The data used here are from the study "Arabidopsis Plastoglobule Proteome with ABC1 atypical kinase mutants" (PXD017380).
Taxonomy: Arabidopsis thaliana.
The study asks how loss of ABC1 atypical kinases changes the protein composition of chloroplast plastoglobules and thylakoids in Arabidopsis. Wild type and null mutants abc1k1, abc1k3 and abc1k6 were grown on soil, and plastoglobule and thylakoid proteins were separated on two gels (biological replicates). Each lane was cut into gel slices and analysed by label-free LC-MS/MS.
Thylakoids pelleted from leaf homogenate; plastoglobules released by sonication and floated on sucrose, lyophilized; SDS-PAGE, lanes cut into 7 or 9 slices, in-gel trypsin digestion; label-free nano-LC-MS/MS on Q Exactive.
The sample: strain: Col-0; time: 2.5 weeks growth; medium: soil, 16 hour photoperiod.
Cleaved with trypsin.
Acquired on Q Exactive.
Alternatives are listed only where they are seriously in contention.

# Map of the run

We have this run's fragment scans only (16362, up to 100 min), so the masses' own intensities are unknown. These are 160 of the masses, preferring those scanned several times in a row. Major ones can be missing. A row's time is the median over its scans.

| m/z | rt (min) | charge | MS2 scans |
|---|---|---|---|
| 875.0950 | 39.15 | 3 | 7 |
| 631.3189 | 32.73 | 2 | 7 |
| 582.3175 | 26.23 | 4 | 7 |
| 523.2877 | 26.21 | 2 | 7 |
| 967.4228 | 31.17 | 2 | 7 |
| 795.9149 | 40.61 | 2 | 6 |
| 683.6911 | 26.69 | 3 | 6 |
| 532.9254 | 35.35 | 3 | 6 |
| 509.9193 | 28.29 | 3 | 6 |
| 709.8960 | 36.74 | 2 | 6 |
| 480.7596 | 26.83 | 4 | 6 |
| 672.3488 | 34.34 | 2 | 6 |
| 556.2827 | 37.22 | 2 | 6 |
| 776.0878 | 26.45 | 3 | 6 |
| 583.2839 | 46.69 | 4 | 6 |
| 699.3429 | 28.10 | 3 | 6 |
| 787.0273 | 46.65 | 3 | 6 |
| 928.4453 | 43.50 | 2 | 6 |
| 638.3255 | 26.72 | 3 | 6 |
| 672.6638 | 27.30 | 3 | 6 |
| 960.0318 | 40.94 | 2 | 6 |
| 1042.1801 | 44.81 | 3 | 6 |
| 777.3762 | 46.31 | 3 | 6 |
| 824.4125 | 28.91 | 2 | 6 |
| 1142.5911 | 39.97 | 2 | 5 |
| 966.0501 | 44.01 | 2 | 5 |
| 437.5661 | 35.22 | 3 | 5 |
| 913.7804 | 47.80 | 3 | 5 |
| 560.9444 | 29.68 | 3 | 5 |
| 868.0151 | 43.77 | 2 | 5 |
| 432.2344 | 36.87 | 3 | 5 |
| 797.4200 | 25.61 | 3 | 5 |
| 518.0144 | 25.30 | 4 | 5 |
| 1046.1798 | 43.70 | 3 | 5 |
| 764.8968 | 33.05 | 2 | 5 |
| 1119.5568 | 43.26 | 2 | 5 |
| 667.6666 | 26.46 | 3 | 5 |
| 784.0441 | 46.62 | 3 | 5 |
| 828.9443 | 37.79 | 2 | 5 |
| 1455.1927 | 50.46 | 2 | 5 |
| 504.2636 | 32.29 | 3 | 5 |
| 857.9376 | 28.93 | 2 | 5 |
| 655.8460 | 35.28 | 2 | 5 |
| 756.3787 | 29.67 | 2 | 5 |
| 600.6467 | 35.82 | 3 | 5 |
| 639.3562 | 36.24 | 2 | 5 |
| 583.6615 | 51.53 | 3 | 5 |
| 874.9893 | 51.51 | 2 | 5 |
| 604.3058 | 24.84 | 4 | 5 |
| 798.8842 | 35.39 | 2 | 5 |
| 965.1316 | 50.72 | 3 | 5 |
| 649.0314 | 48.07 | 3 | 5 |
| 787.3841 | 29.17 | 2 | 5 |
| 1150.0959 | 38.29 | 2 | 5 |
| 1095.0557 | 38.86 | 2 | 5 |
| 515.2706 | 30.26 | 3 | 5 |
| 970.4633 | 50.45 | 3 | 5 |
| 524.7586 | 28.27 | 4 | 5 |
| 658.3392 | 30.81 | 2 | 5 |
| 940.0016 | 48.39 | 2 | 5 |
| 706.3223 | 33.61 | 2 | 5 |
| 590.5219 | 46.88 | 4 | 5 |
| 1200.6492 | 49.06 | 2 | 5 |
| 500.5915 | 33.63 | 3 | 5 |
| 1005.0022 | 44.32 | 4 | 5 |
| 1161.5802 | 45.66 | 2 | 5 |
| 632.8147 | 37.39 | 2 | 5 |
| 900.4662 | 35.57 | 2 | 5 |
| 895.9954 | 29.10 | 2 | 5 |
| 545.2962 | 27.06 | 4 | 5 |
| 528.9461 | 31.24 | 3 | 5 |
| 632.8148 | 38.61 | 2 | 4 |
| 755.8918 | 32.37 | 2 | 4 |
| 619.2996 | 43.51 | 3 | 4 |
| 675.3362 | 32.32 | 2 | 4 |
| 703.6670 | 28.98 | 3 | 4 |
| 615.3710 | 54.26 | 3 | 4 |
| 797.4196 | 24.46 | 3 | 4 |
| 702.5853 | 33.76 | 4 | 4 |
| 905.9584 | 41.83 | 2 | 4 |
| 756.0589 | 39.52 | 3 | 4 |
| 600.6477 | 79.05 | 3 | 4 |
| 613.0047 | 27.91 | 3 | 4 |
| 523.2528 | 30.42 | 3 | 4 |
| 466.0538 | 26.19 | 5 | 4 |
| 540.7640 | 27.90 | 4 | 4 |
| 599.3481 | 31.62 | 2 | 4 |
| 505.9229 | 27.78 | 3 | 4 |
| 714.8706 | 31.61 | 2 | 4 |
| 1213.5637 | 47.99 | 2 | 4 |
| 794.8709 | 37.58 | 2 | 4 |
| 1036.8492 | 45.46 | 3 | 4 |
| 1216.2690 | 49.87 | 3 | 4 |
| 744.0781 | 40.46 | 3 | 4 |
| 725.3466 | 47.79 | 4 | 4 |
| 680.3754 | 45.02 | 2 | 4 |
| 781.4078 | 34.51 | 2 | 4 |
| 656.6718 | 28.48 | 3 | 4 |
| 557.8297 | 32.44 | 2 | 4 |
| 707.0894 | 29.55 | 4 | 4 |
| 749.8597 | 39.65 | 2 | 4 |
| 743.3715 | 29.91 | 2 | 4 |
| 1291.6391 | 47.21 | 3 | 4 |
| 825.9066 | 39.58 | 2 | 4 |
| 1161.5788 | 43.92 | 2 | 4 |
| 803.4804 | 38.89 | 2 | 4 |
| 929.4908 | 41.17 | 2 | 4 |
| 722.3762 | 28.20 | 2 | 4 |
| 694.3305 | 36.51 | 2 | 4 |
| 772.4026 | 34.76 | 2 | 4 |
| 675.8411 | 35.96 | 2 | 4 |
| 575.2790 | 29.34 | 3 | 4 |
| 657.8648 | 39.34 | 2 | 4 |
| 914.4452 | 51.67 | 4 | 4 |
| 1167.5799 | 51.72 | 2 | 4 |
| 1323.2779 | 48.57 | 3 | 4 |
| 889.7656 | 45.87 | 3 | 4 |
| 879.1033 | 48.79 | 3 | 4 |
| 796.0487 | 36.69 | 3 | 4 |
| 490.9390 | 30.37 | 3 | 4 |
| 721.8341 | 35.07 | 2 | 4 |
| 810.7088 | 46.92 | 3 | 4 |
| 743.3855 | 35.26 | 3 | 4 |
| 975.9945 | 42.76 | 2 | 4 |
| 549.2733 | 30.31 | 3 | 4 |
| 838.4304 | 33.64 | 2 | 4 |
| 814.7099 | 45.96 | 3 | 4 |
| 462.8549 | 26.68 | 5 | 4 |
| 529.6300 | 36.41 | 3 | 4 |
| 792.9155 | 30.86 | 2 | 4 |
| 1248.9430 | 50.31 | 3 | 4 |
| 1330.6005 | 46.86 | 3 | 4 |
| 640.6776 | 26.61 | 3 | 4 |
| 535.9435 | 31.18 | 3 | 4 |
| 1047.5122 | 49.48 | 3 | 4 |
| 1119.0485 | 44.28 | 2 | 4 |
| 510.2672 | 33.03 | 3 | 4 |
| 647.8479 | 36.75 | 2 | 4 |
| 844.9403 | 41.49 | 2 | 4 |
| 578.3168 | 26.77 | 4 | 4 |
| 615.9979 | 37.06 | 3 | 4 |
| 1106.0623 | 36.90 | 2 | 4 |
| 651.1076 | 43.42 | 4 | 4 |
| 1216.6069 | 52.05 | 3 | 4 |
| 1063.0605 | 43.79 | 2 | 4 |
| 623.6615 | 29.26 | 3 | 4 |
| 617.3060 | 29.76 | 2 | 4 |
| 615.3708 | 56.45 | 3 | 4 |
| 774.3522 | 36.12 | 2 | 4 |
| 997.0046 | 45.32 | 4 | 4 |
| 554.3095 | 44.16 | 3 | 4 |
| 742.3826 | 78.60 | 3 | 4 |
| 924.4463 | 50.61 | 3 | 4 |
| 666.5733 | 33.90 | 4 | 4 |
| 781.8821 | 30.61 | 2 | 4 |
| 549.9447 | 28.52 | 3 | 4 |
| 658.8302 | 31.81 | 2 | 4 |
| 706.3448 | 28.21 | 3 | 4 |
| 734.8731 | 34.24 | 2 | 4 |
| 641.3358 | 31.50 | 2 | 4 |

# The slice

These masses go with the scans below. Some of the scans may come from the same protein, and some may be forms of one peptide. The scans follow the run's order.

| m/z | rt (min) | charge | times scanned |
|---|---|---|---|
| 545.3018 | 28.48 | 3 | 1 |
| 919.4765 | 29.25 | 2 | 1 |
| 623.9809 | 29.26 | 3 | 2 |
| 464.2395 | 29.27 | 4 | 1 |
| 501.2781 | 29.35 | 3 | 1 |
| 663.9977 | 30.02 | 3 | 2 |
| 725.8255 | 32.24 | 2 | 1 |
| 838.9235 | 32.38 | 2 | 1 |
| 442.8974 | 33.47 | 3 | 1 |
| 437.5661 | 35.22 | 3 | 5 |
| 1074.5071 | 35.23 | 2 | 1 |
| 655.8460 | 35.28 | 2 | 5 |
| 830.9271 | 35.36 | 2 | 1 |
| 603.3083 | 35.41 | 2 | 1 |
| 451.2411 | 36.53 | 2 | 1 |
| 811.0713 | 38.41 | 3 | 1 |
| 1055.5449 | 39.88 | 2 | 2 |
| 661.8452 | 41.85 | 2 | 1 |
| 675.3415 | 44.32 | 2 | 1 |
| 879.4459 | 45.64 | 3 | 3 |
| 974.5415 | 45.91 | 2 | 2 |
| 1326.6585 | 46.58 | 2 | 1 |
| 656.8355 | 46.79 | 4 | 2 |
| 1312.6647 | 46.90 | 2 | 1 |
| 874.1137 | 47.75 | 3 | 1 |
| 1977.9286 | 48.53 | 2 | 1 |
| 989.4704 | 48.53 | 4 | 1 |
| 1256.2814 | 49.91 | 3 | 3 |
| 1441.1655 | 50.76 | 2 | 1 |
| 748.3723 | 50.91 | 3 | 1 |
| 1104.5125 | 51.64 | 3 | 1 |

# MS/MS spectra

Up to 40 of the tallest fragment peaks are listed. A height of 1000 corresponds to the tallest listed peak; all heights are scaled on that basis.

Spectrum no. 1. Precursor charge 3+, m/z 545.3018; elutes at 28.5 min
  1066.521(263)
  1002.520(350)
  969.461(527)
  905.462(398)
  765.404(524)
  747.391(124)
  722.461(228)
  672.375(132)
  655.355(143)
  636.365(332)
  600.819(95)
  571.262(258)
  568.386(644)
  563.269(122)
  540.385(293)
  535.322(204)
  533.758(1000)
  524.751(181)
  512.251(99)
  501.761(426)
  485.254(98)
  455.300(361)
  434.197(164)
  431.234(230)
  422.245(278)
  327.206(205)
Rank 1: KIAAALPGM(ox)ETLSSTK
Match probability: 0.90
Protein: Ras-related protein RABH1b (RABH1B, O80501) (or a close relative)
Fragment assignments:
| m/z | ion |
|---|---|
| 636.37 | y6 |
| 765.40 | y7 |
| 969.46 | y9 |
| 1066.52 | y10 |
| 533.76 | y10++ |
| 455.30 | b5 |
| 568.39 | b6 |
| 722.46 | b8 |
| 747.39 | y7-H2O |
| 905.46 | y9-CH4SO |
| 1002.52 | y10-CH4SO |
| 501.76 | y10-CH4SO++ |
| 524.75 | y10-H2O++ |
| 327.21 | IAAA internal |

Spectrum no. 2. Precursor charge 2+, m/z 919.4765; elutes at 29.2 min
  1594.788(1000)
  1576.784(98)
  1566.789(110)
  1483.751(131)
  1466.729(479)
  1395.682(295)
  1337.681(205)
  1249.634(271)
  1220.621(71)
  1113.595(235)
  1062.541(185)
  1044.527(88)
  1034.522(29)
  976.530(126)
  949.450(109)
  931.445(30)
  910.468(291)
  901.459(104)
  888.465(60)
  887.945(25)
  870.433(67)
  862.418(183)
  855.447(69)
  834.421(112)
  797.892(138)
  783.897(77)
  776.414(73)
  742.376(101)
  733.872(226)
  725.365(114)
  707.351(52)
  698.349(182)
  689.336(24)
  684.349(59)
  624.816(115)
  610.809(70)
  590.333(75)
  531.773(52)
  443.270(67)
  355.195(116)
Rank 1: LGTTQSHHSLWFAQPK
Match probability: 0.99
Protein: Small ribosomal subunit protein uS3c (rps3, P56798)
Fragment assignments:
| m/z | ion |
|---|---|
| 443.27 | y4 |
| 590.33 | y5 |
| 776.41 | y6 |
| 976.53 | y8 |
| 1113.60 | y9 |
| 1337.68 | y11 |
| 1566.79 | y13 |
| 783.90 | y13++ |
| 834.42 | y14++ |
| 725.37 | b7 |
| 862.42 | b8 |
| 949.45 | b9 |
| 1062.54 | b10 |
| 531.77 | b10++ |
| 624.82 | b11++ |
| 1395.68 | b12 |
| 698.35 | b12++ |
| 1466.73 | b13 |
| 733.87 | b13++ |
| 1594.79 | b14 |
| 797.89 | b14++ |
| 355.20 | b4-H2O |
| 707.35 | b7-H2O |
| 931.45 | b9-H2O |
| 1044.53 | b10-H2O |
| 689.34 | b12-H2O++ |
| 1576.78 | b14-H2O |
| 910.47 | p-H2O++ |

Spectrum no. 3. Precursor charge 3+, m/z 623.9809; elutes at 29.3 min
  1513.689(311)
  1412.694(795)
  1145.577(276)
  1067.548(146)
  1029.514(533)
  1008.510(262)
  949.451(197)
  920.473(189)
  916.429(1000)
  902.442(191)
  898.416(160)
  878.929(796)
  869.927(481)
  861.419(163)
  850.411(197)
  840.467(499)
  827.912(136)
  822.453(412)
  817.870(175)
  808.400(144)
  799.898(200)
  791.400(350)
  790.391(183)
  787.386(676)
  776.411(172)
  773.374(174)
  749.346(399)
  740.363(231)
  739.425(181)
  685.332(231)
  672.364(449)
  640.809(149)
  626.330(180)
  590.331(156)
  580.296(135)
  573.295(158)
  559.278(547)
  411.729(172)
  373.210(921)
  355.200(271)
Against scan 2, the neutral mass is about 31.98 Da heavier. The peaks in common include that scan's b9 and y5. Moved by the same mass, divided by the ion's charge: that scan's b11++ to 640.81, y6 to 808.40, y8 to 1008.51, y9 to 1145.58, y13++ to 799.90.
Rank 1: LGTTQSHHSLW(diox)FAQPK
Match probability: 0.90
Protein: Small ribosomal subunit protein uS3c (rps3, P56798)
Fragment assignments:
| m/z | ion |
|---|---|
| 590.33 | y5 |
| 808.40 | y6 |
| 1008.51 | y8 |
| 1145.58 | y9 |
| 573.30 | y9++ |
| 685.33 | y11++ |
| 799.90 | y13++ |
| 850.41 | y14++ |
| 878.93 | y15++ |
| 373.21 | b4 |
| 949.45 | b9 |
| 640.81 | b11++ |
| 740.36 | y12-H2O++ |
| 869.93 | y15-H2O++ |
| 355.20 | b4-H2O |

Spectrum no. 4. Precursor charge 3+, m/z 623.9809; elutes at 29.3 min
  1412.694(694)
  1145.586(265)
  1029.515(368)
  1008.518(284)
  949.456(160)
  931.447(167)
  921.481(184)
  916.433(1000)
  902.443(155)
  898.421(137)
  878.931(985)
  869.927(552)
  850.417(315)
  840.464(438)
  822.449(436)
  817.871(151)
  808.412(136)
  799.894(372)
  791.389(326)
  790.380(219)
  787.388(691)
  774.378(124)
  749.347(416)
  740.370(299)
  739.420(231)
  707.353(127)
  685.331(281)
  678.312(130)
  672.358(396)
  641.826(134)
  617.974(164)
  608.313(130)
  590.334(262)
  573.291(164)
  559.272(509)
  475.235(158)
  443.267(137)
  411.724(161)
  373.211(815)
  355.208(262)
Same precursor as scan 3 and at about the same time. Shared peaks include that scan's y6, y8, y9, y9++, y11++, y13++, y14++ and y15++.
Rank 1: LGTTQSHHSLW(diox)FAQPK
Match probability: 0.90
Protein: Small ribosomal subunit protein uS3c (rps3, P56798)
Fragment assignments:
| m/z | ion |
|---|---|
| 443.27 | y4 |
| 590.33 | y5 |
| 808.41 | y6 |
| 921.48 | y7 |
| 1008.52 | y8 |
| 1145.59 | y9 |
| 573.29 | y9++ |
| 641.83 | y10++ |
| 685.33 | y11++ |
| 799.89 | y13++ |
| 850.42 | y14++ |
| 878.93 | y15++ |
| 373.21 | b4 |
| 949.46 | b9 |
| 475.24 | b9++ |
| 740.37 | y12-H2O++ |
| 791.39 | y13-NH3++ |
| 869.93 | y15-H2O++ |
| 707.35 | b7-H2O |
| 931.45 | b9-H2O |
| 617.97 | p-H2O+++ |

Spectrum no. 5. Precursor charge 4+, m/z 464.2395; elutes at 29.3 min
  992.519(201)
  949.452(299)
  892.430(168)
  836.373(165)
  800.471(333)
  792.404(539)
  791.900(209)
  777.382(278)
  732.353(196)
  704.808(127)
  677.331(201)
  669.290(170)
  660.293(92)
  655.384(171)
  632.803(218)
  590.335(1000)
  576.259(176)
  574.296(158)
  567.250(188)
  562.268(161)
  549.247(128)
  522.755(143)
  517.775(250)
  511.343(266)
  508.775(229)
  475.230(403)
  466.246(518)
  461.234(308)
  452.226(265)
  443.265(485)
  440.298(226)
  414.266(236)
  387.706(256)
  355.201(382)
Rank 1: LGTTQSHHSLW(ox)FAQPK
Match probability: 0.40
Protein: Small ribosomal subunit protein uS3c (rps3, P56798), if the peptide is right
Fragment assignments:
| m/z | ion |
|---|---|
| 443.27 | y4 |
| 590.34 | y5 |
| 792.40 | y6 |
| 992.52 | y8 |
| 677.33 | y11++ |
| 791.90 | y13++ |
| 949.45 | b9 |
| 475.23 | b9++ |
| 632.80 | b11++ |
| 732.35 | y12-H2O++ |
| 355.20 | b4-H2O |
| 522.76 | b10-H2O++ |
| 549.25 | W(ox)FAQ internal |

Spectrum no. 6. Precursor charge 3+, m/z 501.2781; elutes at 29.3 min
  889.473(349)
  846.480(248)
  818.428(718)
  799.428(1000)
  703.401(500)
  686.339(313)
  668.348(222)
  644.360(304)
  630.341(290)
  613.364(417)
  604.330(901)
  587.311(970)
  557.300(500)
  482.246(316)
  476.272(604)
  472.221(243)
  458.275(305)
Rank 1: LEKEIADVQEISK
Match probability: 0.99
Protein: ATP synthase subunit d, mitochondrial (At3g52300, Q9FT52)
Fragment assignments:
| m/z | ion |
|---|---|
| 476.27 | y4 |
| 604.33 | y5 |
| 703.40 | y6 |
| 818.43 | y7 |
| 889.47 | y8 |
| 630.34 | y11++ |
| 613.36 | b5 |
| 799.43 | b7 |
| 587.31 | y5-NH3 |
| 557.30 | y10-H2O++ |

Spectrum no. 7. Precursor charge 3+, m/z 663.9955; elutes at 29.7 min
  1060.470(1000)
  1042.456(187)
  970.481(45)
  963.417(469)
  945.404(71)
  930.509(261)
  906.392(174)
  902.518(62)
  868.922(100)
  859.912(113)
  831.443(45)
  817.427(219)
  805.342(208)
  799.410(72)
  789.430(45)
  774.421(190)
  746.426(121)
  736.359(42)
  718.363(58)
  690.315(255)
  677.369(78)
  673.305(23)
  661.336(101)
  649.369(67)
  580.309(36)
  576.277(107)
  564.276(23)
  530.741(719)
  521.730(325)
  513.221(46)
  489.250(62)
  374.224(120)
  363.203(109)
Rank 1: VGPPPAPSGGLPGTDNSDQAR
Match probability: 0.90
Protein: 16 kDa subunit of oxygen evolving system of photosystem II (At4g21280, A0A178UY46)
Fragment assignments:
| m/z | ion |
|---|---|
| 489.25 | y4 |
| 576.28 | y5 |
| 690.32 | y6 |
| 805.34 | y7 |
| 906.39 | y8 |
| 963.42 | y9 |
| 1060.47 | y10 |
| 530.74 | y10++ |
| 868.92 | y18++ |
| 817.43 | b10 |
| 930.51 | b11 |
| 945.40 | y9-H2O |
| 1042.46 | y10-H2O |
| 521.73 | y10-H2O++ |
| 859.91 | y18-H2O++ |
| 799.41 | b10-H2O |
| 789.43 | a10 |
| 902.52 | a11 |
| 363.20 | PPPA internal |

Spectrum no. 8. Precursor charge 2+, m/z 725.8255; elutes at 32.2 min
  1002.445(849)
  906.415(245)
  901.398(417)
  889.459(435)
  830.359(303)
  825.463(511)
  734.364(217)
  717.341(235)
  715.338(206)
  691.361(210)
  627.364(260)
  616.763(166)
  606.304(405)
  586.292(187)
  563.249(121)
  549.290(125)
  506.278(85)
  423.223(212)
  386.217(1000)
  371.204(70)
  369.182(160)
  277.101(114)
Rank 1: LSTM(ox)TADEYFEK
Match probability: 0.99
Protein: ATP synthase subunit d, mitochondrial (At3g52300, Q9FT52)
Fragment assignments:
| m/z | ion |
|---|---|
| 423.22 | y3 |
| 586.29 | y4 |
| 715.34 | y5 |
| 830.36 | y6 |
| 901.40 | y7 |
| 1002.45 | y8 |
| 616.76 | y10-H2O++ |

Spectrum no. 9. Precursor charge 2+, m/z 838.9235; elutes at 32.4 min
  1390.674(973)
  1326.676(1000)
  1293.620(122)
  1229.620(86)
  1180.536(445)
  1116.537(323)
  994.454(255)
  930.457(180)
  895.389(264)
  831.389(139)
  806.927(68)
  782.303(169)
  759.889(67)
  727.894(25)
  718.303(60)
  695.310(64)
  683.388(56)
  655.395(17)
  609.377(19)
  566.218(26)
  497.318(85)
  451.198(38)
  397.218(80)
Rank 1: TGKPIWVISEDM(ox)ER
Match probability: 0.99
Protein: Chloroplastic ATP-dependent Clp protease proteolytic subunit 1 (clpP1, P56772)
Fragment assignments:
| m/z | ion |
|---|---|
| 451.20 | y3 |
| 782.30 | y6 |
| 895.39 | y7 |
| 994.45 | y8 |
| 1180.54 | y9 |
| 1293.62 | y10 |
| 1390.67 | y11 |
| 759.89 | y12++ |
| 683.39 | b6 |
| 718.30 | y6-CH4SO |
| 831.39 | y7-CH4SO |
| 930.46 | y8-CH4SO |
| 1116.54 | y9-CH4SO |
| 1229.62 | y10-CH4SO |
| 1326.68 | y11-CH4SO |
| 727.89 | y12-CH4SO++ |
| 655.40 | a6 |
| 806.93 | p-CH4SO++ |
| 609.38 | PIWVI internal |

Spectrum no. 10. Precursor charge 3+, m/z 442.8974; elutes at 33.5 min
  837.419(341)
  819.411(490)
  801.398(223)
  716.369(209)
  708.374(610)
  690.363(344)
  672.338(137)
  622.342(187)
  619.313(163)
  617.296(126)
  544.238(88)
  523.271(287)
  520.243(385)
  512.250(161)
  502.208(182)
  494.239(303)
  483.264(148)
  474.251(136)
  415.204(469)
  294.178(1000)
Rank 1: VDFKEPVW(diox)FK
Match probability: 0.90
Protein: Chlorophyll a-b binding protein 3, chloroplastic (LHCB3, Q9S7M0)
Fragment assignments:
| m/z | ion |
|---|---|
| 294.18 | y2 |
| 512.25 | y3 |
| 708.37 | y5 |
| 837.42 | y6 |
| 483.26 | y7++ |
| 619.31 | b5 |
| 716.37 | b6 |
| 494.24 | y3-H2O |
| 819.41 | y6-H2O |
| 474.25 | y7-H2O++ |
| 520.24 | DFKE internal |

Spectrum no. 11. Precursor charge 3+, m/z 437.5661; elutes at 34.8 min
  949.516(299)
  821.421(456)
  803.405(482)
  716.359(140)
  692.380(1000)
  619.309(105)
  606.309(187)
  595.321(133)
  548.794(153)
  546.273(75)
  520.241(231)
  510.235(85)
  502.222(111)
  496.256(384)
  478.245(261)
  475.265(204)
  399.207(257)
Compared with scan 10, this peptide measures about 15.99 Da lighter. Shared peaks include scan 10's b5 and b6. Shifted by that mass, divided by the ion's charge: that scan's y3 to 496.26, y5 to 692.38, y6 to 821.42, y7++ to 475.27.
Rank 1: VDFKEPVW(ox)FK
Match probability: 0.75
Protein: Chlorophyll a-b binding protein 3, chloroplastic (LHCB3, Q9S7M0), if the peptide is right
Fragment assignments:
| m/z | ion |
|---|---|
| 496.26 | y3 |
| 595.32 | y4 |
| 692.38 | y5 |
| 821.42 | y6 |
| 949.52 | y7 |
| 475.27 | y7++ |
| 548.79 | y8++ |
| 606.31 | y9++ |
| 619.31 | b5 |
| 716.36 | b6 |
| 478.25 | y3-H2O |
| 803.41 | y6-H2O |
| 399.21 | PVW(ox) internal |
| 520.24 | DFKE internal |
| 546.27 | PVW(ox)F internal |

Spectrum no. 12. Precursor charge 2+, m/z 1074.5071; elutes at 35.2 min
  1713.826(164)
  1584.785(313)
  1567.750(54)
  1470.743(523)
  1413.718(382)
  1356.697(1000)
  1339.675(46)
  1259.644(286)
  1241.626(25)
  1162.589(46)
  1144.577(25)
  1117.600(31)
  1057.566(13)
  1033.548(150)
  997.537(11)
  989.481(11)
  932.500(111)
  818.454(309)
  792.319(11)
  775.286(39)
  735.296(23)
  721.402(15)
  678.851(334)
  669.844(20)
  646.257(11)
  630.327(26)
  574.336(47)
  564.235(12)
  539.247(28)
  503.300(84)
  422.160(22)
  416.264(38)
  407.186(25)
Rank 1: AAYEENGGPPETNPFASGAIR
Match probability: 0.99
Protein: Protein LIGHT-DEPENDENT SHORT HYPOCOTYLS 10 (LSH10, Q9S7R3)
Fragment assignments:
| m/z | ion |
|---|---|
| 416.26 | y4 |
| 503.30 | y5 |
| 574.34 | y6 |
| 721.40 | y7 |
| 818.45 | y8 |
| 932.50 | y9 |
| 1033.55 | y10 |
| 1162.59 | y11 |
| 1259.64 | y12 |
| 630.33 | y12++ |
| 1356.70 | y13 |
| 678.85 | y13++ |
| 1413.72 | y14 |
| 1470.74 | y15 |
| 1584.79 | y16 |
| 1713.83 | y17 |
| 564.24 | b5 |
| 735.30 | b7 |
| 792.32 | b8 |
| 1144.58 | y11-H2O |
| 1241.63 | y12-H2O |
| 1339.68 | y13-NH3 |
| 669.84 | y13-H2O++ |
| 1567.75 | y16-NH3 |
| 775.29 | b8-NH3 |
| 422.16 | YEE internal |
| 539.25 | PPETN internal |

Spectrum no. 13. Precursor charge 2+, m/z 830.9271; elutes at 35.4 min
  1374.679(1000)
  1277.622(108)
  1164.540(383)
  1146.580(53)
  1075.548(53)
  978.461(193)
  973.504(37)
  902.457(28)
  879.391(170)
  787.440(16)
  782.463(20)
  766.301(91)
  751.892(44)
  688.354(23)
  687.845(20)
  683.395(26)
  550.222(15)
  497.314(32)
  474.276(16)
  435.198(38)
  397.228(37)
Relative to scan 9, the neutral mass is about 15.99 Da lighter. The peaks in common include scan 9's b6. Shifted by that mass: that scan's y3 to 435.20, y6 to 766.30, y7 to 879.39, y8 to 978.46, y9 to 1164.54.
Rank 1: TGKPIWVISEDMER
Match probability: 0.99
Protein: Chloroplastic ATP-dependent Clp protease proteolytic subunit 1 (clpP1, P56772)
Fragment assignments:
| m/z | ion |
|---|---|
| 435.20 | y3 |
| 550.22 | y4 |
| 766.30 | y6 |
| 879.39 | y7 |
| 978.46 | y8 |
| 1164.54 | y9 |
| 1277.62 | y10 |
| 1374.68 | y11 |
| 687.85 | y11++ |
| 751.89 | y12++ |
| 497.31 | b5 |
| 683.40 | b6 |
| 782.46 | b7 |
| 397.23 | PIW internal |

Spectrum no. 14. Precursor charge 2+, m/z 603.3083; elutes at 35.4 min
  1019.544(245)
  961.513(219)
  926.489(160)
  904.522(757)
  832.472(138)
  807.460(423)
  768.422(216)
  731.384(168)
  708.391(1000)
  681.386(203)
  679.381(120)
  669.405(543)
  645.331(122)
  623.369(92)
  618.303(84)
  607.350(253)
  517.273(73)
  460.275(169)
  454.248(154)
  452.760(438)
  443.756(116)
Rank 1: ADDPVTFAELK
Match probability: 0.99
Protein: Chlorophyll a-b binding protein 3, chloroplastic (LHCB3, Q9S7M0)
Fragment assignments:
| m/z | ion |
|---|---|
| 460.28 | y4 |
| 607.35 | y5 |
| 708.39 | y6 |
| 807.46 | y7 |
| 904.52 | y8 |
| 452.76 | y8++ |
| 1019.54 | y9 |
| 443.76 | y8-H2O++ |

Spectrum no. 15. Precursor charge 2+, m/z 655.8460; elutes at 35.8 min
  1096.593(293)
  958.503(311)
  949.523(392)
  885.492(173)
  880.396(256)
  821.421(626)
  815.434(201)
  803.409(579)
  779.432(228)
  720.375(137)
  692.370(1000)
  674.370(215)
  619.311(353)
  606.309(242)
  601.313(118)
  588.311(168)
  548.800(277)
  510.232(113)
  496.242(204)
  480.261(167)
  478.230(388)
Compared with scan 10, the neutral mass is about 15.99 Da lighter. Shared peaks include scan 10's b5. Shifted by that mass: that scan's y5 to 692.37, y6 to 821.42.
Rank 1: VDFKEPVW(ox)FK
Match probability: 0.60
Lower-ranked matches: VDFKEP(ox)VWFK [0.15]
Protein: Chlorophyll a-b binding protein 3, chloroplastic (LHCB3, Q9S7M0), if the peptide is right
Fragment assignments (top candidate):
| m/z | ion |
|---|---|
| 692.37 | y5 |
| 821.42 | y6 |
| 949.52 | y7 |
| 1096.59 | y8 |
| 548.80 | y8++ |
| 606.31 | y9++ |
| 619.31 | b5 |
| 815.43 | b7 |
| 803.41 | y6-H2O |

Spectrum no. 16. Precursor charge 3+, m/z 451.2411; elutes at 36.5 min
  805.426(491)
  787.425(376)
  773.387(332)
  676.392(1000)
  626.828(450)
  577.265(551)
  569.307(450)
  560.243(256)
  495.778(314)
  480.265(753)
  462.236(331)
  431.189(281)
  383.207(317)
Rank 1: VDFK(cam)EPVWFK
Match probability: 0.75
Protein: Chlorophyll a-b binding protein 3, chloroplastic (LHCB3, Q9S7M0), if the peptide is right
Fragment assignments:
| m/z | ion |
|---|---|
| 480.27 | y3 |
| 676.39 | y5 |
| 805.43 | y6 |
| 495.78 | y7++ |
| 569.31 | y8++ |
| 626.83 | y9++ |
| 773.39 | b6 |
| 787.43 | y6-H2O |
| 462.24 | FK(cam)E internal |
| 577.27 | DFK(cam)E internal |

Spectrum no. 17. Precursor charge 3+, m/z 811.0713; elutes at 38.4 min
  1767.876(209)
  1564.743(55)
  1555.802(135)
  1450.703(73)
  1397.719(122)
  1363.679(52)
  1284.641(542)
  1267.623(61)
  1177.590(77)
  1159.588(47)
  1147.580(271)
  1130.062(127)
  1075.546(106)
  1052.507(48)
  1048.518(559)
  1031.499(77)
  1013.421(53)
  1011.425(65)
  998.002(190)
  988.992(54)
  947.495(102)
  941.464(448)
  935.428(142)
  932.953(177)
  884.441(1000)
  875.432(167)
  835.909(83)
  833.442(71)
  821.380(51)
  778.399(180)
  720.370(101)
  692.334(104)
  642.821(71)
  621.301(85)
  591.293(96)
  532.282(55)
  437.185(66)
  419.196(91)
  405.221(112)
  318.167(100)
Rank 1: ATYTLNPDGTIHVLNETWSNGK
Match probability: 0.99
Protein: Temperature-induced lipocalin-1 (TIL, Q9FGT8)
Fragment assignments:
| m/z | ion |
|---|---|
| 591.29 | y5 |
| 692.33 | y6 |
| 821.38 | y7 |
| 935.43 | y8 |
| 1048.52 | y9 |
| 1397.72 | y12 |
| 1555.80 | y14 |
| 778.40 | y14++ |
| 835.91 | y15++ |
| 1767.88 | y16 |
| 884.44 | y16++ |
| 941.46 | y17++ |
| 998.00 | y18++ |
| 1130.06 | y20++ |
| 1147.58 | b11 |
| 1284.64 | b12 |
| 642.82 | b12++ |
| 1031.50 | y9-NH3 |
| 1267.62 | y11-NH3 |
| 875.43 | y16-H2O++ |
| 932.95 | y17-NH3++ |
| 988.99 | y18-H2O++ |
| 419.20 | b4-H2O |
| 532.28 | b5-H2O |
| 621.30 | PDGTIH internal |

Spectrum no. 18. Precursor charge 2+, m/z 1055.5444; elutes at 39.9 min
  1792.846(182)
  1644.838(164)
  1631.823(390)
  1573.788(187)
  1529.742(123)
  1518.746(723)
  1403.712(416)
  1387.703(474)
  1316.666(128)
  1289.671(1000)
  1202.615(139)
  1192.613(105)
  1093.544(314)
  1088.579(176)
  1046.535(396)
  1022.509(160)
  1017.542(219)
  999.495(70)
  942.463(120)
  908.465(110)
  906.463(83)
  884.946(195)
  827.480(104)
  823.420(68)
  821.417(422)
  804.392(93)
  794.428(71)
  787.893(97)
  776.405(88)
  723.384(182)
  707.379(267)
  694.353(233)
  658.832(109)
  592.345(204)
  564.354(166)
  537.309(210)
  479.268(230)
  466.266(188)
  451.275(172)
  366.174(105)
Rank 1: LLDHLDNPVANNAWAFATK
Match probability: 0.99
Protein: Chlorophyll a-b binding protein 3, chloroplastic (LHCB3, Q9S7M0)
Fragment assignments:
| m/z | ion |
|---|---|
| 466.27 | y4 |
| 537.31 | y5 |
| 723.38 | y6 |
| 794.43 | y7 |
| 908.47 | y8 |
| 1022.51 | y9 |
| 1093.54 | y10 |
| 1192.61 | y11 |
| 1289.67 | y12 |
| 1403.71 | y13 |
| 1518.75 | y14 |
| 1631.82 | y15 |
| 884.95 | y16++ |
| 942.46 | y17++ |
| 479.27 | b4 |
| 592.35 | b5 |
| 707.38 | b6 |
| 821.42 | b7 |
| 1017.54 | b9 |
| 1088.58 | b10 |
| 1202.62 | b11 |
| 1316.67 | b12 |
| 658.83 | b12++ |
| 1387.70 | b13 |
| 694.35 | b13++ |
| 1573.79 | b14 |
| 1644.84 | b15 |
| 776.41 | y7-H2O |
| 804.39 | b7-NH3 |
| 564.35 | a5 |
| 1046.54 | p-H2O++ |

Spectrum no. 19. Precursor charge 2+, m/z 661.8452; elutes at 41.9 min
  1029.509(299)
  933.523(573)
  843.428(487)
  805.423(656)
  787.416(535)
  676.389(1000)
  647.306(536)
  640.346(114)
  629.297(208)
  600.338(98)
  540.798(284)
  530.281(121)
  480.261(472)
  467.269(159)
Rank 1: (fo)-VDFKEPVWFK
Match probability: 0.90
Protein: Chlorophyll a-b binding protein 3, chloroplastic (LHCB3, Q9S7M0)
Fragment assignments:
| m/z | ion |
|---|---|
| 480.26 | y3 |
| 676.39 | y5 |
| 805.42 | y6 |
| 933.52 | y7 |
| 467.27 | y7++ |
| 540.80 | y8++ |
| 647.31 | b5 |
| 843.43 | b7 |
| 1029.51 | b8 |
| 787.42 | y6-H2O |
| 629.30 | b5-H2O |
| 530.28 | PVWF internal |

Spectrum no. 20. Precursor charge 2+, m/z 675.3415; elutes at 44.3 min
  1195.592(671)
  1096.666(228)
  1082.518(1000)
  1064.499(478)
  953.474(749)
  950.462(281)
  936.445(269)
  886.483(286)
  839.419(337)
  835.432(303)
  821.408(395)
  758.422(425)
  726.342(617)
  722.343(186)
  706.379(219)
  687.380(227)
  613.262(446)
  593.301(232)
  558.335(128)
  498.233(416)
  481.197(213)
Rank 1: GPLENLLDHLDN
Match probability: 0.99
Protein: Chlorophyll a-b binding protein 3, chloroplastic (LHCB3, Q9S7M0)
Fragment assignments:
| m/z | ion |
|---|---|
| 498.23 | y4 |
| 613.26 | y5 |
| 726.34 | y6 |
| 839.42 | y7 |
| 953.47 | y8 |
| 1082.52 | y9 |
| 1195.59 | y10 |
| 481.20 | y4-NH3 |
| 821.41 | y7-H2O |
| 936.45 | y8-NH3 |
| 1064.50 | y9-H2O |
| 835.43 | b8-NH3 |

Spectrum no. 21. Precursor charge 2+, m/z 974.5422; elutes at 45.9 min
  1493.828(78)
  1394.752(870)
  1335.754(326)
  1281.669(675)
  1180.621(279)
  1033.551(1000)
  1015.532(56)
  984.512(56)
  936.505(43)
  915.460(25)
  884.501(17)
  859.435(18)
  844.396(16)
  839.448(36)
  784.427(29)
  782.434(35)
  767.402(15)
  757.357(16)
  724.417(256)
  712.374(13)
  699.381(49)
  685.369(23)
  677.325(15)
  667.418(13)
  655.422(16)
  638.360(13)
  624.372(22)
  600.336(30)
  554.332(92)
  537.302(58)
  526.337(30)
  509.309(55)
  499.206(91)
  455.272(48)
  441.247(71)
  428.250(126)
Rank 1: ILNNVITFPPDGVFFVR
Match probability: 0.99
Protein: Probable plastid-lipid-associated protein 11, chloroplastic (PAP11, O81304)
Fragment assignments:
| m/z | ion |
|---|---|
| 724.42 | y6 |
| 839.45 | y7 |
| 936.51 | y8 |
| 1033.55 | y9 |
| 1180.62 | y10 |
| 1394.75 | y12 |
| 1493.83 | y13 |
| 554.33 | b5 |
| 667.42 | b6 |
| 1015.53 | y9-H2O |
| 537.30 | b5-NH3 |
| 526.34 | a5 |
| 428.25 | NVIT internal |
| 441.25 | LNNV internal |

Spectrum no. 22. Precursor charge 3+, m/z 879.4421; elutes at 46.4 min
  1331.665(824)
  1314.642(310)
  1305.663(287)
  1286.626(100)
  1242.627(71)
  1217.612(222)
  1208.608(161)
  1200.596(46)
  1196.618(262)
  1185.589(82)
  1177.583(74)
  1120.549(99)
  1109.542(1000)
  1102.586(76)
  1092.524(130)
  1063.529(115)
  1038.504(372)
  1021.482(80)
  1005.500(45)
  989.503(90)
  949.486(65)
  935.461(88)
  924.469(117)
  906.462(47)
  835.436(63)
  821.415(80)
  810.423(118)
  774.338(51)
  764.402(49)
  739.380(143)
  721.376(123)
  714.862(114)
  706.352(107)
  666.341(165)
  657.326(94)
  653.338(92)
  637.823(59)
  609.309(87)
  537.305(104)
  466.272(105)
Rank 1: GPLENLLDHLDNPVANNAW(ox)AFATK
Match probability: 0.90
Protein: Chlorophyll a-b binding protein 3, chloroplastic (LHCB3, Q9S7M0)
Fragment assignments:
| m/z | ion |
|---|---|
| 466.27 | y4 |
| 537.31 | y5 |
| 739.38 | y6 |
| 810.42 | y7 |
| 924.47 | y8 |
| 1038.50 | y9 |
| 1109.54 | y10 |
| 1208.61 | y11 |
| 1305.66 | y12 |
| 653.34 | y12++ |
| 1063.53 | y19++ |
| 1120.55 | y20++ |
| 989.50 | b9 |
| 1102.59 | b10 |
| 1217.61 | b11 |
| 609.31 | b11++ |
| 1331.67 | b12 |
| 666.34 | b12++ |
| 714.86 | b13++ |
| 764.40 | b14++ |
| 949.49 | b18++ |
| 721.38 | y6-H2O |
| 906.46 | y8-H2O |
| 1021.48 | y9-NH3 |
| 1092.52 | y10-NH3 |
| 835.44 | b8-NH3 |
| 1200.60 | b11-NH3 |
| 1314.64 | b12-NH3 |
| 657.33 | b12-H2O++ |
| 706.35 | b13-NH3++ |

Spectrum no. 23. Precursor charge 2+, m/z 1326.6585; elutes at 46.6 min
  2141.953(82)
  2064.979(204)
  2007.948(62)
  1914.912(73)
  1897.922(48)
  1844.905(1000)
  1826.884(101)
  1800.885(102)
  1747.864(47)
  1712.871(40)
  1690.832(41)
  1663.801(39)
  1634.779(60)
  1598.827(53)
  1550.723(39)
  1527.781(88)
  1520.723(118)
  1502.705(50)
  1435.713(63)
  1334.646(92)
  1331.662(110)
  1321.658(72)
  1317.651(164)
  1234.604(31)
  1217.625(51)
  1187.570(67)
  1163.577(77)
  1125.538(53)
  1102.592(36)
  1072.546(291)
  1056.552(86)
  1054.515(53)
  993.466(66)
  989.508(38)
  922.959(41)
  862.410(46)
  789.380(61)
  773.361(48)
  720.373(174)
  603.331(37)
Rank 1: GPLENLLDHLDNPVANNAW(diox)AFATK
Match probability: 0.35
Protein: Chlorophyll a-b binding protein 3, chloroplastic (LHCB3, Q9S7M0), if the peptide is right
Fragment assignments:
| m/z | ion |
|---|---|
| 1054.52 | y9 |
| 1125.54 | y10 |
| 1321.66 | y12 |
| 1435.71 | y13 |
| 1550.72 | y14 |
| 1663.80 | y15 |
| 1800.89 | y16 |
| 989.51 | b9 |
| 1102.59 | b10 |
| 1217.63 | b11 |
| 1331.66 | b12 |
| 1527.78 | b14 |
| 1598.83 | b15 |
| 1712.87 | b16 |
| 1826.88 | b17 |
| 1897.92 | b18 |
| 1317.65 | p-H2O++ |

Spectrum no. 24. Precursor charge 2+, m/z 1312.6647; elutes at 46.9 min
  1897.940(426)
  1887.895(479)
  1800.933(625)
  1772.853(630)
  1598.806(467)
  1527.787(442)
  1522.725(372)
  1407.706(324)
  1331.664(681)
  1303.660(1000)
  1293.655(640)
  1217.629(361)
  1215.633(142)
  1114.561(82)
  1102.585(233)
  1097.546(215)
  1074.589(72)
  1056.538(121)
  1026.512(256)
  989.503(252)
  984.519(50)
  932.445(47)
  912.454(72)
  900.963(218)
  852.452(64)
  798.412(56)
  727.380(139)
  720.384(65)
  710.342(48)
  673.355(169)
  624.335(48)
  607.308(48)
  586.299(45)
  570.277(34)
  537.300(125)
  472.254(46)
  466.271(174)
Compared with scan 22, the neutral mass is about 11.99 Da lighter. The peaks in common include scan 22's b9, b10, b11, b12, y4 and y5. Moved by the same mass, divided by the ion's charge: that scan's y6 to 727.38, y9 to 1026.51, y10 to 1097.55, y12 to 1293.66, y20++ to 1114.56.
Rank 1: GPLENLLDHLDNPVANNAW(kyn)AFATK
Match probability: 0.90
Protein: Chlorophyll a-b binding protein 3, chloroplastic (LHCB3, Q9S7M0)
Fragment assignments:
| m/z | ion |
|---|---|
| 466.27 | y4 |
| 537.30 | y5 |
| 727.38 | y6 |
| 798.41 | y7 |
| 912.45 | y8 |
| 1026.51 | y9 |
| 1097.55 | y10 |
| 1293.66 | y12 |
| 1407.71 | y13 |
| 1522.73 | y14 |
| 1772.85 | y16 |
| 1887.90 | y17 |
| 1114.56 | y20++ |
| 624.34 | b6 |
| 852.45 | b8 |
| 989.50 | b9 |
| 1102.59 | b10 |
| 1217.63 | b11 |
| 1331.66 | b12 |
| 1527.79 | b14 |
| 1598.81 | b15 |
| 1897.94 | b18 |
| 710.34 | y6-NH3 |
| 607.31 | b6-NH3 |
| 720.38 | b7-NH3 |
| 1074.59 | a10 |
| 1303.66 | p-H2O++ |

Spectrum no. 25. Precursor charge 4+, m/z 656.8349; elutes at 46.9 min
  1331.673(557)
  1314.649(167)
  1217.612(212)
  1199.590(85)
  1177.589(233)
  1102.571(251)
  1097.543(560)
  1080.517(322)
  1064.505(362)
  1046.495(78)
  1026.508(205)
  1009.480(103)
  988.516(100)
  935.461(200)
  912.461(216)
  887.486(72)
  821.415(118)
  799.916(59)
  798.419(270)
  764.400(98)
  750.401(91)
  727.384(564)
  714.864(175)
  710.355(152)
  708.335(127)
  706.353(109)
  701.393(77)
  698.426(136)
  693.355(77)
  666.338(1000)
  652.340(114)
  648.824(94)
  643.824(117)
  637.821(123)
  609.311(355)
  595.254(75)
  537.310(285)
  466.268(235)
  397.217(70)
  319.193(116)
Same neutral mass as scan 24, in a different charge state and at about the same time. Recurring here: that scan's b12, y4, y5, y6, y7, y8, y9 and y10.
Rank 1: GPLENLLDHLDNPVANNAW(kyn)AFATK
Match probability: 0.90
Protein: Chlorophyll a-b binding protein 3, chloroplastic (LHCB3, Q9S7M0)
Fragment assignments:
| m/z | ion |
|---|---|
| 319.19 | y3 |
| 466.27 | y4 |
| 537.31 | y5 |
| 727.38 | y6 |
| 798.42 | y7 |
| 912.46 | y8 |
| 1026.51 | y9 |
| 1097.54 | y10 |
| 397.22 | b4 |
| 1217.61 | b11 |
| 609.31 | b11++ |
| 1331.67 | b12 |
| 666.34 | b12++ |
| 714.86 | b13++ |
| 764.40 | b14++ |
| 799.92 | b15++ |
| 710.36 | y6-NH3 |
| 1009.48 | y9-NH3 |
| 1080.52 | y10-NH3 |
| 935.46 | y17-H2O++ |
| 1314.65 | b12-NH3 |
| 706.35 | b13-NH3++ |
| 652.34 | p-H2O++++ |

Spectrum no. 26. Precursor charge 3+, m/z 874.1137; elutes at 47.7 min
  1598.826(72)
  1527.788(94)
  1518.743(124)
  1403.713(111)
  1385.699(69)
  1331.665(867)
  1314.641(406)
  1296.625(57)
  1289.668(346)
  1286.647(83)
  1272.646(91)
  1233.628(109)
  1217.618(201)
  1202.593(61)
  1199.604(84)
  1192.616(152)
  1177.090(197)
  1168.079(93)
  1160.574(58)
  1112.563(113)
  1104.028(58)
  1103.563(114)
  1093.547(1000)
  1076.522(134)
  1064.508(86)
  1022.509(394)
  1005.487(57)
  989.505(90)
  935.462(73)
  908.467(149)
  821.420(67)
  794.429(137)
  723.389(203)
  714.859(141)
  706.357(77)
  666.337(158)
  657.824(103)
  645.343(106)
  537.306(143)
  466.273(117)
Relative to scan 25, this peptide measures about 3.99 Da lighter. Recurring here: scan 25's b11, b12, b12++, b13++, y4 and y5. Shifted by that mass: that scan's y6 to 723.39, y7 to 794.43, y8 to 908.47, y9 to 1022.51, y10 to 1093.55.
Rank 1: GPLENLLDHLDNPVANNAWAFATK
Match probability: 0.99
Protein: Chlorophyll a-b binding protein 3, chloroplastic (LHCB3, Q9S7M0)
Fragment assignments:
| m/z | ion |
|---|---|
| 466.27 | y4 |
| 537.31 | y5 |
| 723.39 | y6 |
| 794.43 | y7 |
| 908.47 | y8 |
| 1022.51 | y9 |
| 1093.55 | y10 |
| 1192.62 | y11 |
| 1289.67 | y12 |
| 645.34 | y12++ |
| 1403.71 | y13 |
| 1518.74 | y14 |
| 1112.56 | y20++ |
| 1177.09 | y21++ |
| 1233.63 | y22++ |
| 989.51 | b9 |
| 1217.62 | b11 |
| 1331.67 | b12 |
| 666.34 | b12++ |
| 714.86 | b13++ |
| 1527.79 | b14 |
| 1598.83 | b15 |
| 706.36 | y6-NH3 |
| 1005.49 | y9-NH3 |
| 1076.52 | y10-NH3 |
| 1272.65 | y12-NH3 |
| 1385.70 | y13-H2O |
| 1103.56 | y20-H2O++ |
| 1168.08 | y21-H2O++ |
| 1199.60 | b11-H2O |
| 1314.64 | b12-NH3 |
| 657.82 | b12-NH3++ |

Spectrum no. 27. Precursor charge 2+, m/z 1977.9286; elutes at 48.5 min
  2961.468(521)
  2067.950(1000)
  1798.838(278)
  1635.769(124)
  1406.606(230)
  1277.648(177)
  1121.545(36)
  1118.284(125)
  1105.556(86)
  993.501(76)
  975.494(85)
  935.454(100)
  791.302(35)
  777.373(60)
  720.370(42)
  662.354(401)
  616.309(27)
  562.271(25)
Rank 1: YLGPFSVQTPSYLTGEFPGDYGWDTAGLSADPEAFAK
Match probability: 0.90
Protein: Chlorophyll a-b binding protein 3, chloroplastic (LHCB3, Q9S7M0)
Fragment assignments:
| m/z | ion |
|---|---|
| 662.35 | y6 |
| 777.37 | y7 |
| 935.45 | y9 |
| 1105.56 | y11 |
| 1277.65 | y13 |
| 1635.77 | y16 |
| 1798.84 | y17 |
| 2067.95 | y20 |
| 993.50 | b9 |
| 975.49 | b9-H2O |

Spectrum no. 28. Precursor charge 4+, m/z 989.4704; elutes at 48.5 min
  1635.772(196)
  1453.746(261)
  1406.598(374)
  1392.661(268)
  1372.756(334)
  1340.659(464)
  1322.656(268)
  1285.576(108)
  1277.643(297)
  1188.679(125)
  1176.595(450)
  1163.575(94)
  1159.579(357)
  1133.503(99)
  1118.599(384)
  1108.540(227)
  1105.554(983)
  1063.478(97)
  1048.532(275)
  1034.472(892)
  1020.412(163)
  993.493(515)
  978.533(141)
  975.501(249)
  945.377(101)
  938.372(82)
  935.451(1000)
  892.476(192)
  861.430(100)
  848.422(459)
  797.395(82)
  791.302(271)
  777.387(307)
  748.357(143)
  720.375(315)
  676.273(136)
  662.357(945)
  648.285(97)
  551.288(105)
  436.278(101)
The same neutral mass as scan 27, in a different charge state and at about the same time. The peaks in common include that scan's b9, y6, y7, y9, y11, y13 and y16.
Rank 1: YLGPFSVQTPSYLTGEFPGDYGWDTAGLSADPEAFAK
Match probability: 0.90
Protein: Chlorophyll a-b binding protein 3, chloroplastic (LHCB3, Q9S7M0)
Fragment assignments:
| m/z | ion |
|---|---|
| 662.36 | y6 |
| 777.39 | y7 |
| 848.42 | y8 |
| 935.45 | y9 |
| 1048.53 | y10 |
| 1105.55 | y11 |
| 1176.60 | y12 |
| 1277.64 | y13 |
| 1392.66 | y14 |
| 1635.77 | y16 |
| 1034.47 | y20++ |
| 993.49 | b9 |
| 1340.66 | b12 |
| 1453.75 | b13 |
| 975.50 | b9-H2O |
| 1159.58 | b11-H2O |
| 1322.66 | b12-H2O |
| 676.27 | PGDYGW internal |

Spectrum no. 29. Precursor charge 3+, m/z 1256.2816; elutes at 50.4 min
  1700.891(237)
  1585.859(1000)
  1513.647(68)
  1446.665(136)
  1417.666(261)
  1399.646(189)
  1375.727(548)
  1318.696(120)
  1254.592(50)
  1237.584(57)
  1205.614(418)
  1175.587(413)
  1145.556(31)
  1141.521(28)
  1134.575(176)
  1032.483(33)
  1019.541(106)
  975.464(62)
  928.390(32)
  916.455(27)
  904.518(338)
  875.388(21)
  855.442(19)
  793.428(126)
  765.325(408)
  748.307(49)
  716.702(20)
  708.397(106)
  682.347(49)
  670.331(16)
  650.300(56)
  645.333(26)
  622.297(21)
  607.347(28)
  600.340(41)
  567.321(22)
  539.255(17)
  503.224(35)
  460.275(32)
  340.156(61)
Relative to scan 14, the neutral mass is about 2561.22 Da heavier. Shared peaks include scan 14's y4, y5, y6, y8 and y9.
Rank 1: INGLDGVGEGNDLYPGGQYFDPLGLADDPVTFAELK
Match probability: 0.90
Protein: Chlorophyll a-b binding protein 3, chloroplastic (LHCB3, Q9S7M0)
Fragment assignments:
| m/z | ion |
|---|---|
| 460.28 | y4 |
| 607.35 | y5 |
| 708.40 | y6 |
| 904.52 | y8 |
| 1019.54 | y9 |
| 1134.58 | y10 |
| 1205.61 | y11 |
| 1318.70 | y12 |
| 1375.73 | y13 |
| 1585.86 | y15 |
| 793.43 | y15++ |
| 1700.89 | y16 |
| 1175.59 | y22++ |
| 1141.52 | b12 |
| 1254.59 | b13 |
| 1417.67 | b14 |
| 1237.58 | b13-NH3 |
| 1399.65 | b14-H2O |
| 503.22 | PGGQY internal |
| 650.30 | PGGQYF internal |

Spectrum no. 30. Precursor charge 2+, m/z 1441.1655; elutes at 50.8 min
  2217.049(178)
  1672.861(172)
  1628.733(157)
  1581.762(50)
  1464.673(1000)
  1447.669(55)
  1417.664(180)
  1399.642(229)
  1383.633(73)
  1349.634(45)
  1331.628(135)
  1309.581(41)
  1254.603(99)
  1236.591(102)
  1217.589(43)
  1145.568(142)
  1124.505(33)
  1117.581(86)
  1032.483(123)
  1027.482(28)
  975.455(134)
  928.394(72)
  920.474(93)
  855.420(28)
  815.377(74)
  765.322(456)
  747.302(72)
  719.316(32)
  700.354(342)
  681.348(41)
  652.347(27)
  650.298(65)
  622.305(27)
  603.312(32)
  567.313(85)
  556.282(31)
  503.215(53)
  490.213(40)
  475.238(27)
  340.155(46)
Compared with scan 29, this peptide measures about 885.51 Da lighter. Shared peaks include scan 29's b13 and b14. Moved by the same mass: that scan's y13 to 490.21 (y5 here), y15 to 700.35 (y7 here), y16 to 815.38 (y8 here).
Rank 1: INGLDGVGEGNDLYPGGQYFDPLGLADD
Match probability: 0.90
Protein: Chlorophyll a-b binding protein 3, chloroplastic (LHCB3, Q9S7M0)
Fragment assignments:
| m/z | ion |
|---|---|
| 490.21 | y5 |
| 700.35 | y7 |
| 815.38 | y8 |
| 1464.67 | y14 |
| 855.42 | b9 |
| 1254.60 | b13 |
| 1417.66 | b14 |
| 1628.73 | b17 |
| 1124.51 | b12-NH3 |
| 1236.59 | b13-H2O |
| 1399.64 | b14-H2O |
| 567.31 | PLGLAD internal |
| 650.30 | PGGQYF internal |

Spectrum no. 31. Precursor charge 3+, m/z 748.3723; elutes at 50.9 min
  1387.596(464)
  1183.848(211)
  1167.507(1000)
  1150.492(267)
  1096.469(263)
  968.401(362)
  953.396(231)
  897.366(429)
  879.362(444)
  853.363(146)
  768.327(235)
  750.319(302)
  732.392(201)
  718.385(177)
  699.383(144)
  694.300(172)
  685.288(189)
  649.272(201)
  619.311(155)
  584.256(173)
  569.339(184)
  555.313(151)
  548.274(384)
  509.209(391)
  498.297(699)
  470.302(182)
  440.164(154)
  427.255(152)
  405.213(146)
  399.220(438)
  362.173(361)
Rank 1: DVFM(ox)SATEAQAYGIVDLVAVQ
Match probability: 0.90
Protein: Chloroplastic ATP-dependent Clp protease proteolytic subunit 1 (clpP1, P56772)
Fragment assignments:
| m/z | ion |
|---|---|
| 362.17 | b3 |
| 509.21 | b4 |
| 768.33 | b7 |
| 897.37 | b8 |
| 968.40 | b9 |
| 1096.47 | b10 |
| 1167.51 | b11 |
| 1387.60 | b13 |
| 649.27 | b6-H2O |
| 750.32 | b7-H2O |
| 879.36 | b8-H2O |
| 405.21 | AYGI internal |
| 427.26 | VDLV internal |

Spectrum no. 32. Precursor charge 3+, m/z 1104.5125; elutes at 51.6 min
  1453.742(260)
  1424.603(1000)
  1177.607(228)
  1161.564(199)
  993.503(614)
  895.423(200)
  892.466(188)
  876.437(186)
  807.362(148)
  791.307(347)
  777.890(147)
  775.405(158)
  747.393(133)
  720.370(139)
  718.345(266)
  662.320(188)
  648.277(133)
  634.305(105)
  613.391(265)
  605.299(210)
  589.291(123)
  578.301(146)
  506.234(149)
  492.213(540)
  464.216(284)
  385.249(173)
Relative to scan 28, the neutral mass is about 643.34 Da lighter. Shared peaks include that scan's b9 and b13. Shifted by that mass: scan 28's y13 to 634.31 (y7 here).
Rank 1: YLGPFSVQTPSYLTGEFPGDYGWDTAGLSAD
Match probability: 0.60
Protein: Chlorophyll a-b binding protein 3, chloroplastic (LHCB3, Q9S7M0), if the peptide is right
Fragment assignments:
| m/z | ion |
|---|---|
| 634.31 | y7 |
| 1424.60 | y14 |
| 578.30 | b5 |
| 892.47 | b8 |
| 993.50 | b9 |
| 1177.61 | b11 |
| 1453.74 | b13 |

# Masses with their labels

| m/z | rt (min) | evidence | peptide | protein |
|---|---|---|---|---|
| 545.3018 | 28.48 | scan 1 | KIAAALPGM(ox)ETLSSTK | RABH1B (or a close relative) |
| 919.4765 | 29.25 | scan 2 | LGTTQSHHSLWFAQPK | rps3 |
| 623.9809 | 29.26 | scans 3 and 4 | LGTTQSHHSLW(diox)FAQPK | rps3 |
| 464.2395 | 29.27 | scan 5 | LGTTQSHHSLW(ox)FAQPK (only a guess) | rps3, if the peptide is right |
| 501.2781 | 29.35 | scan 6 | LEKEIADVQEISK | At3g52300 |
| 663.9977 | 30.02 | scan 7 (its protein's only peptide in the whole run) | VGPPPAPSGGLPGTDNSDQAR | 16 kDa subunit of oxygen evolving system of photosystem II (A0A178UY46) (rests on one peptide) |
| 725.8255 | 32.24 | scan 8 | LSTM(ox)TADEYFEK | At3g52300 |
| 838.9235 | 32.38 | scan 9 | TGKPIWVISEDM(ox)ER | clpP1 |
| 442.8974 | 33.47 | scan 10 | VDFKEPVW(diox)FK | LHCB3 |
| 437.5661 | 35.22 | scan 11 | VDFKEPVW(ox)FK (uncertain) | LHCB3, if the peptide is right |
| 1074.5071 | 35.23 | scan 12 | AAYEENGGPPETNPFASGAIR | LSH10 |
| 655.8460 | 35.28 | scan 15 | VDFKEPVW(ox)FK (uncertain) | LHCB3, if the peptide is right |
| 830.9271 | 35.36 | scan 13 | TGKPIWVISEDMER | clpP1 |
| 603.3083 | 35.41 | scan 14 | ADDPVTFAELK | LHCB3 |
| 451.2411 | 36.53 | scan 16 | VDFK(cam)EPVWFK (uncertain) | LHCB3, if the peptide is right |
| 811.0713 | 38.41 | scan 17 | ATYTLNPDGTIHVLNETWSNGK | TIL |
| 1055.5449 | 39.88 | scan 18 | LLDHLDNPVANNAWAFATK | LHCB3 |
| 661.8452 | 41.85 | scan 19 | (fo)-VDFKEPVWFK | LHCB3 |
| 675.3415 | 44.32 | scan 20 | GPLENLLDHLDN | LHCB3 |
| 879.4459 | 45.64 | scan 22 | GPLENLLDHLDNPVANNAW(ox)AFATK | LHCB3 |
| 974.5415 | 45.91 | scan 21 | ILNNVITFPPDGVFFVR | PAP11 |
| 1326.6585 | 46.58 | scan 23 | GPLENLLDHLDNPVANNAW(diox)AFATK (only a guess) | LHCB3, if the peptide is right |
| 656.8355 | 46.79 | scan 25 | GPLENLLDHLDNPVANNAW(kyn)AFATK | LHCB3 |
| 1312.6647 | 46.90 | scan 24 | GPLENLLDHLDNPVANNAW(kyn)AFATK | LHCB3 |
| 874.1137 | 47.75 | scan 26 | GPLENLLDHLDNPVANNAWAFATK | LHCB3 |
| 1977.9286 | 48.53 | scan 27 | YLGPFSVQTPSYLTGEFPGDYGWDTAGLSADPEAFAK | LHCB3 |
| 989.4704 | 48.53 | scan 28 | YLGPFSVQTPSYLTGEFPGDYGWDTAGLSADPEAFAK | LHCB3 |
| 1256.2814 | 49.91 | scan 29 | INGLDGVGEGNDLYPGGQYFDPLGLADDPVTFAELK | LHCB3 |
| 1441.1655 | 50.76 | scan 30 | INGLDGVGEGNDLYPGGQYFDPLGLADD | LHCB3 |
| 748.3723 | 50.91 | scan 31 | DVFM(ox)SATEAQAYGIVDLVAVQ | clpP1 |
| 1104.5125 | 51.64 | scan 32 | YLGPFSVQTPSYLTGEFPGDYGWDTAGLSAD (uncertain) | LHCB3, if the peptide is right |

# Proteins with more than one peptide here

- Scans 6 and 8: 2 peptides of ATP synthase subunit d, mitochondrial (At3g52300, Q9FT52). These scans cover residues 124-136 and 138-149 of its 168 residues.
- Scans 9, 13 and 31: 2 peptides of Chloroplastic ATP-dependent Clp protease proteolytic subunit 1 (clpP1, P56772). These scans cover residues 162-196 of its 196 residues.
- Scans 10, 14, 18, 19, 20, 22, 24, 25, 26, 27, 28, 29 and 30: 8 peptides of Chlorophyll a-b binding protein 3, chloroplastic (LHCB3, Q9S7M0). These scans cover residues 55-91, 122-131, 175-210 and 237-260 of its 265 residues. Scans 11, 15, 16, 23 and 32 may belong here too.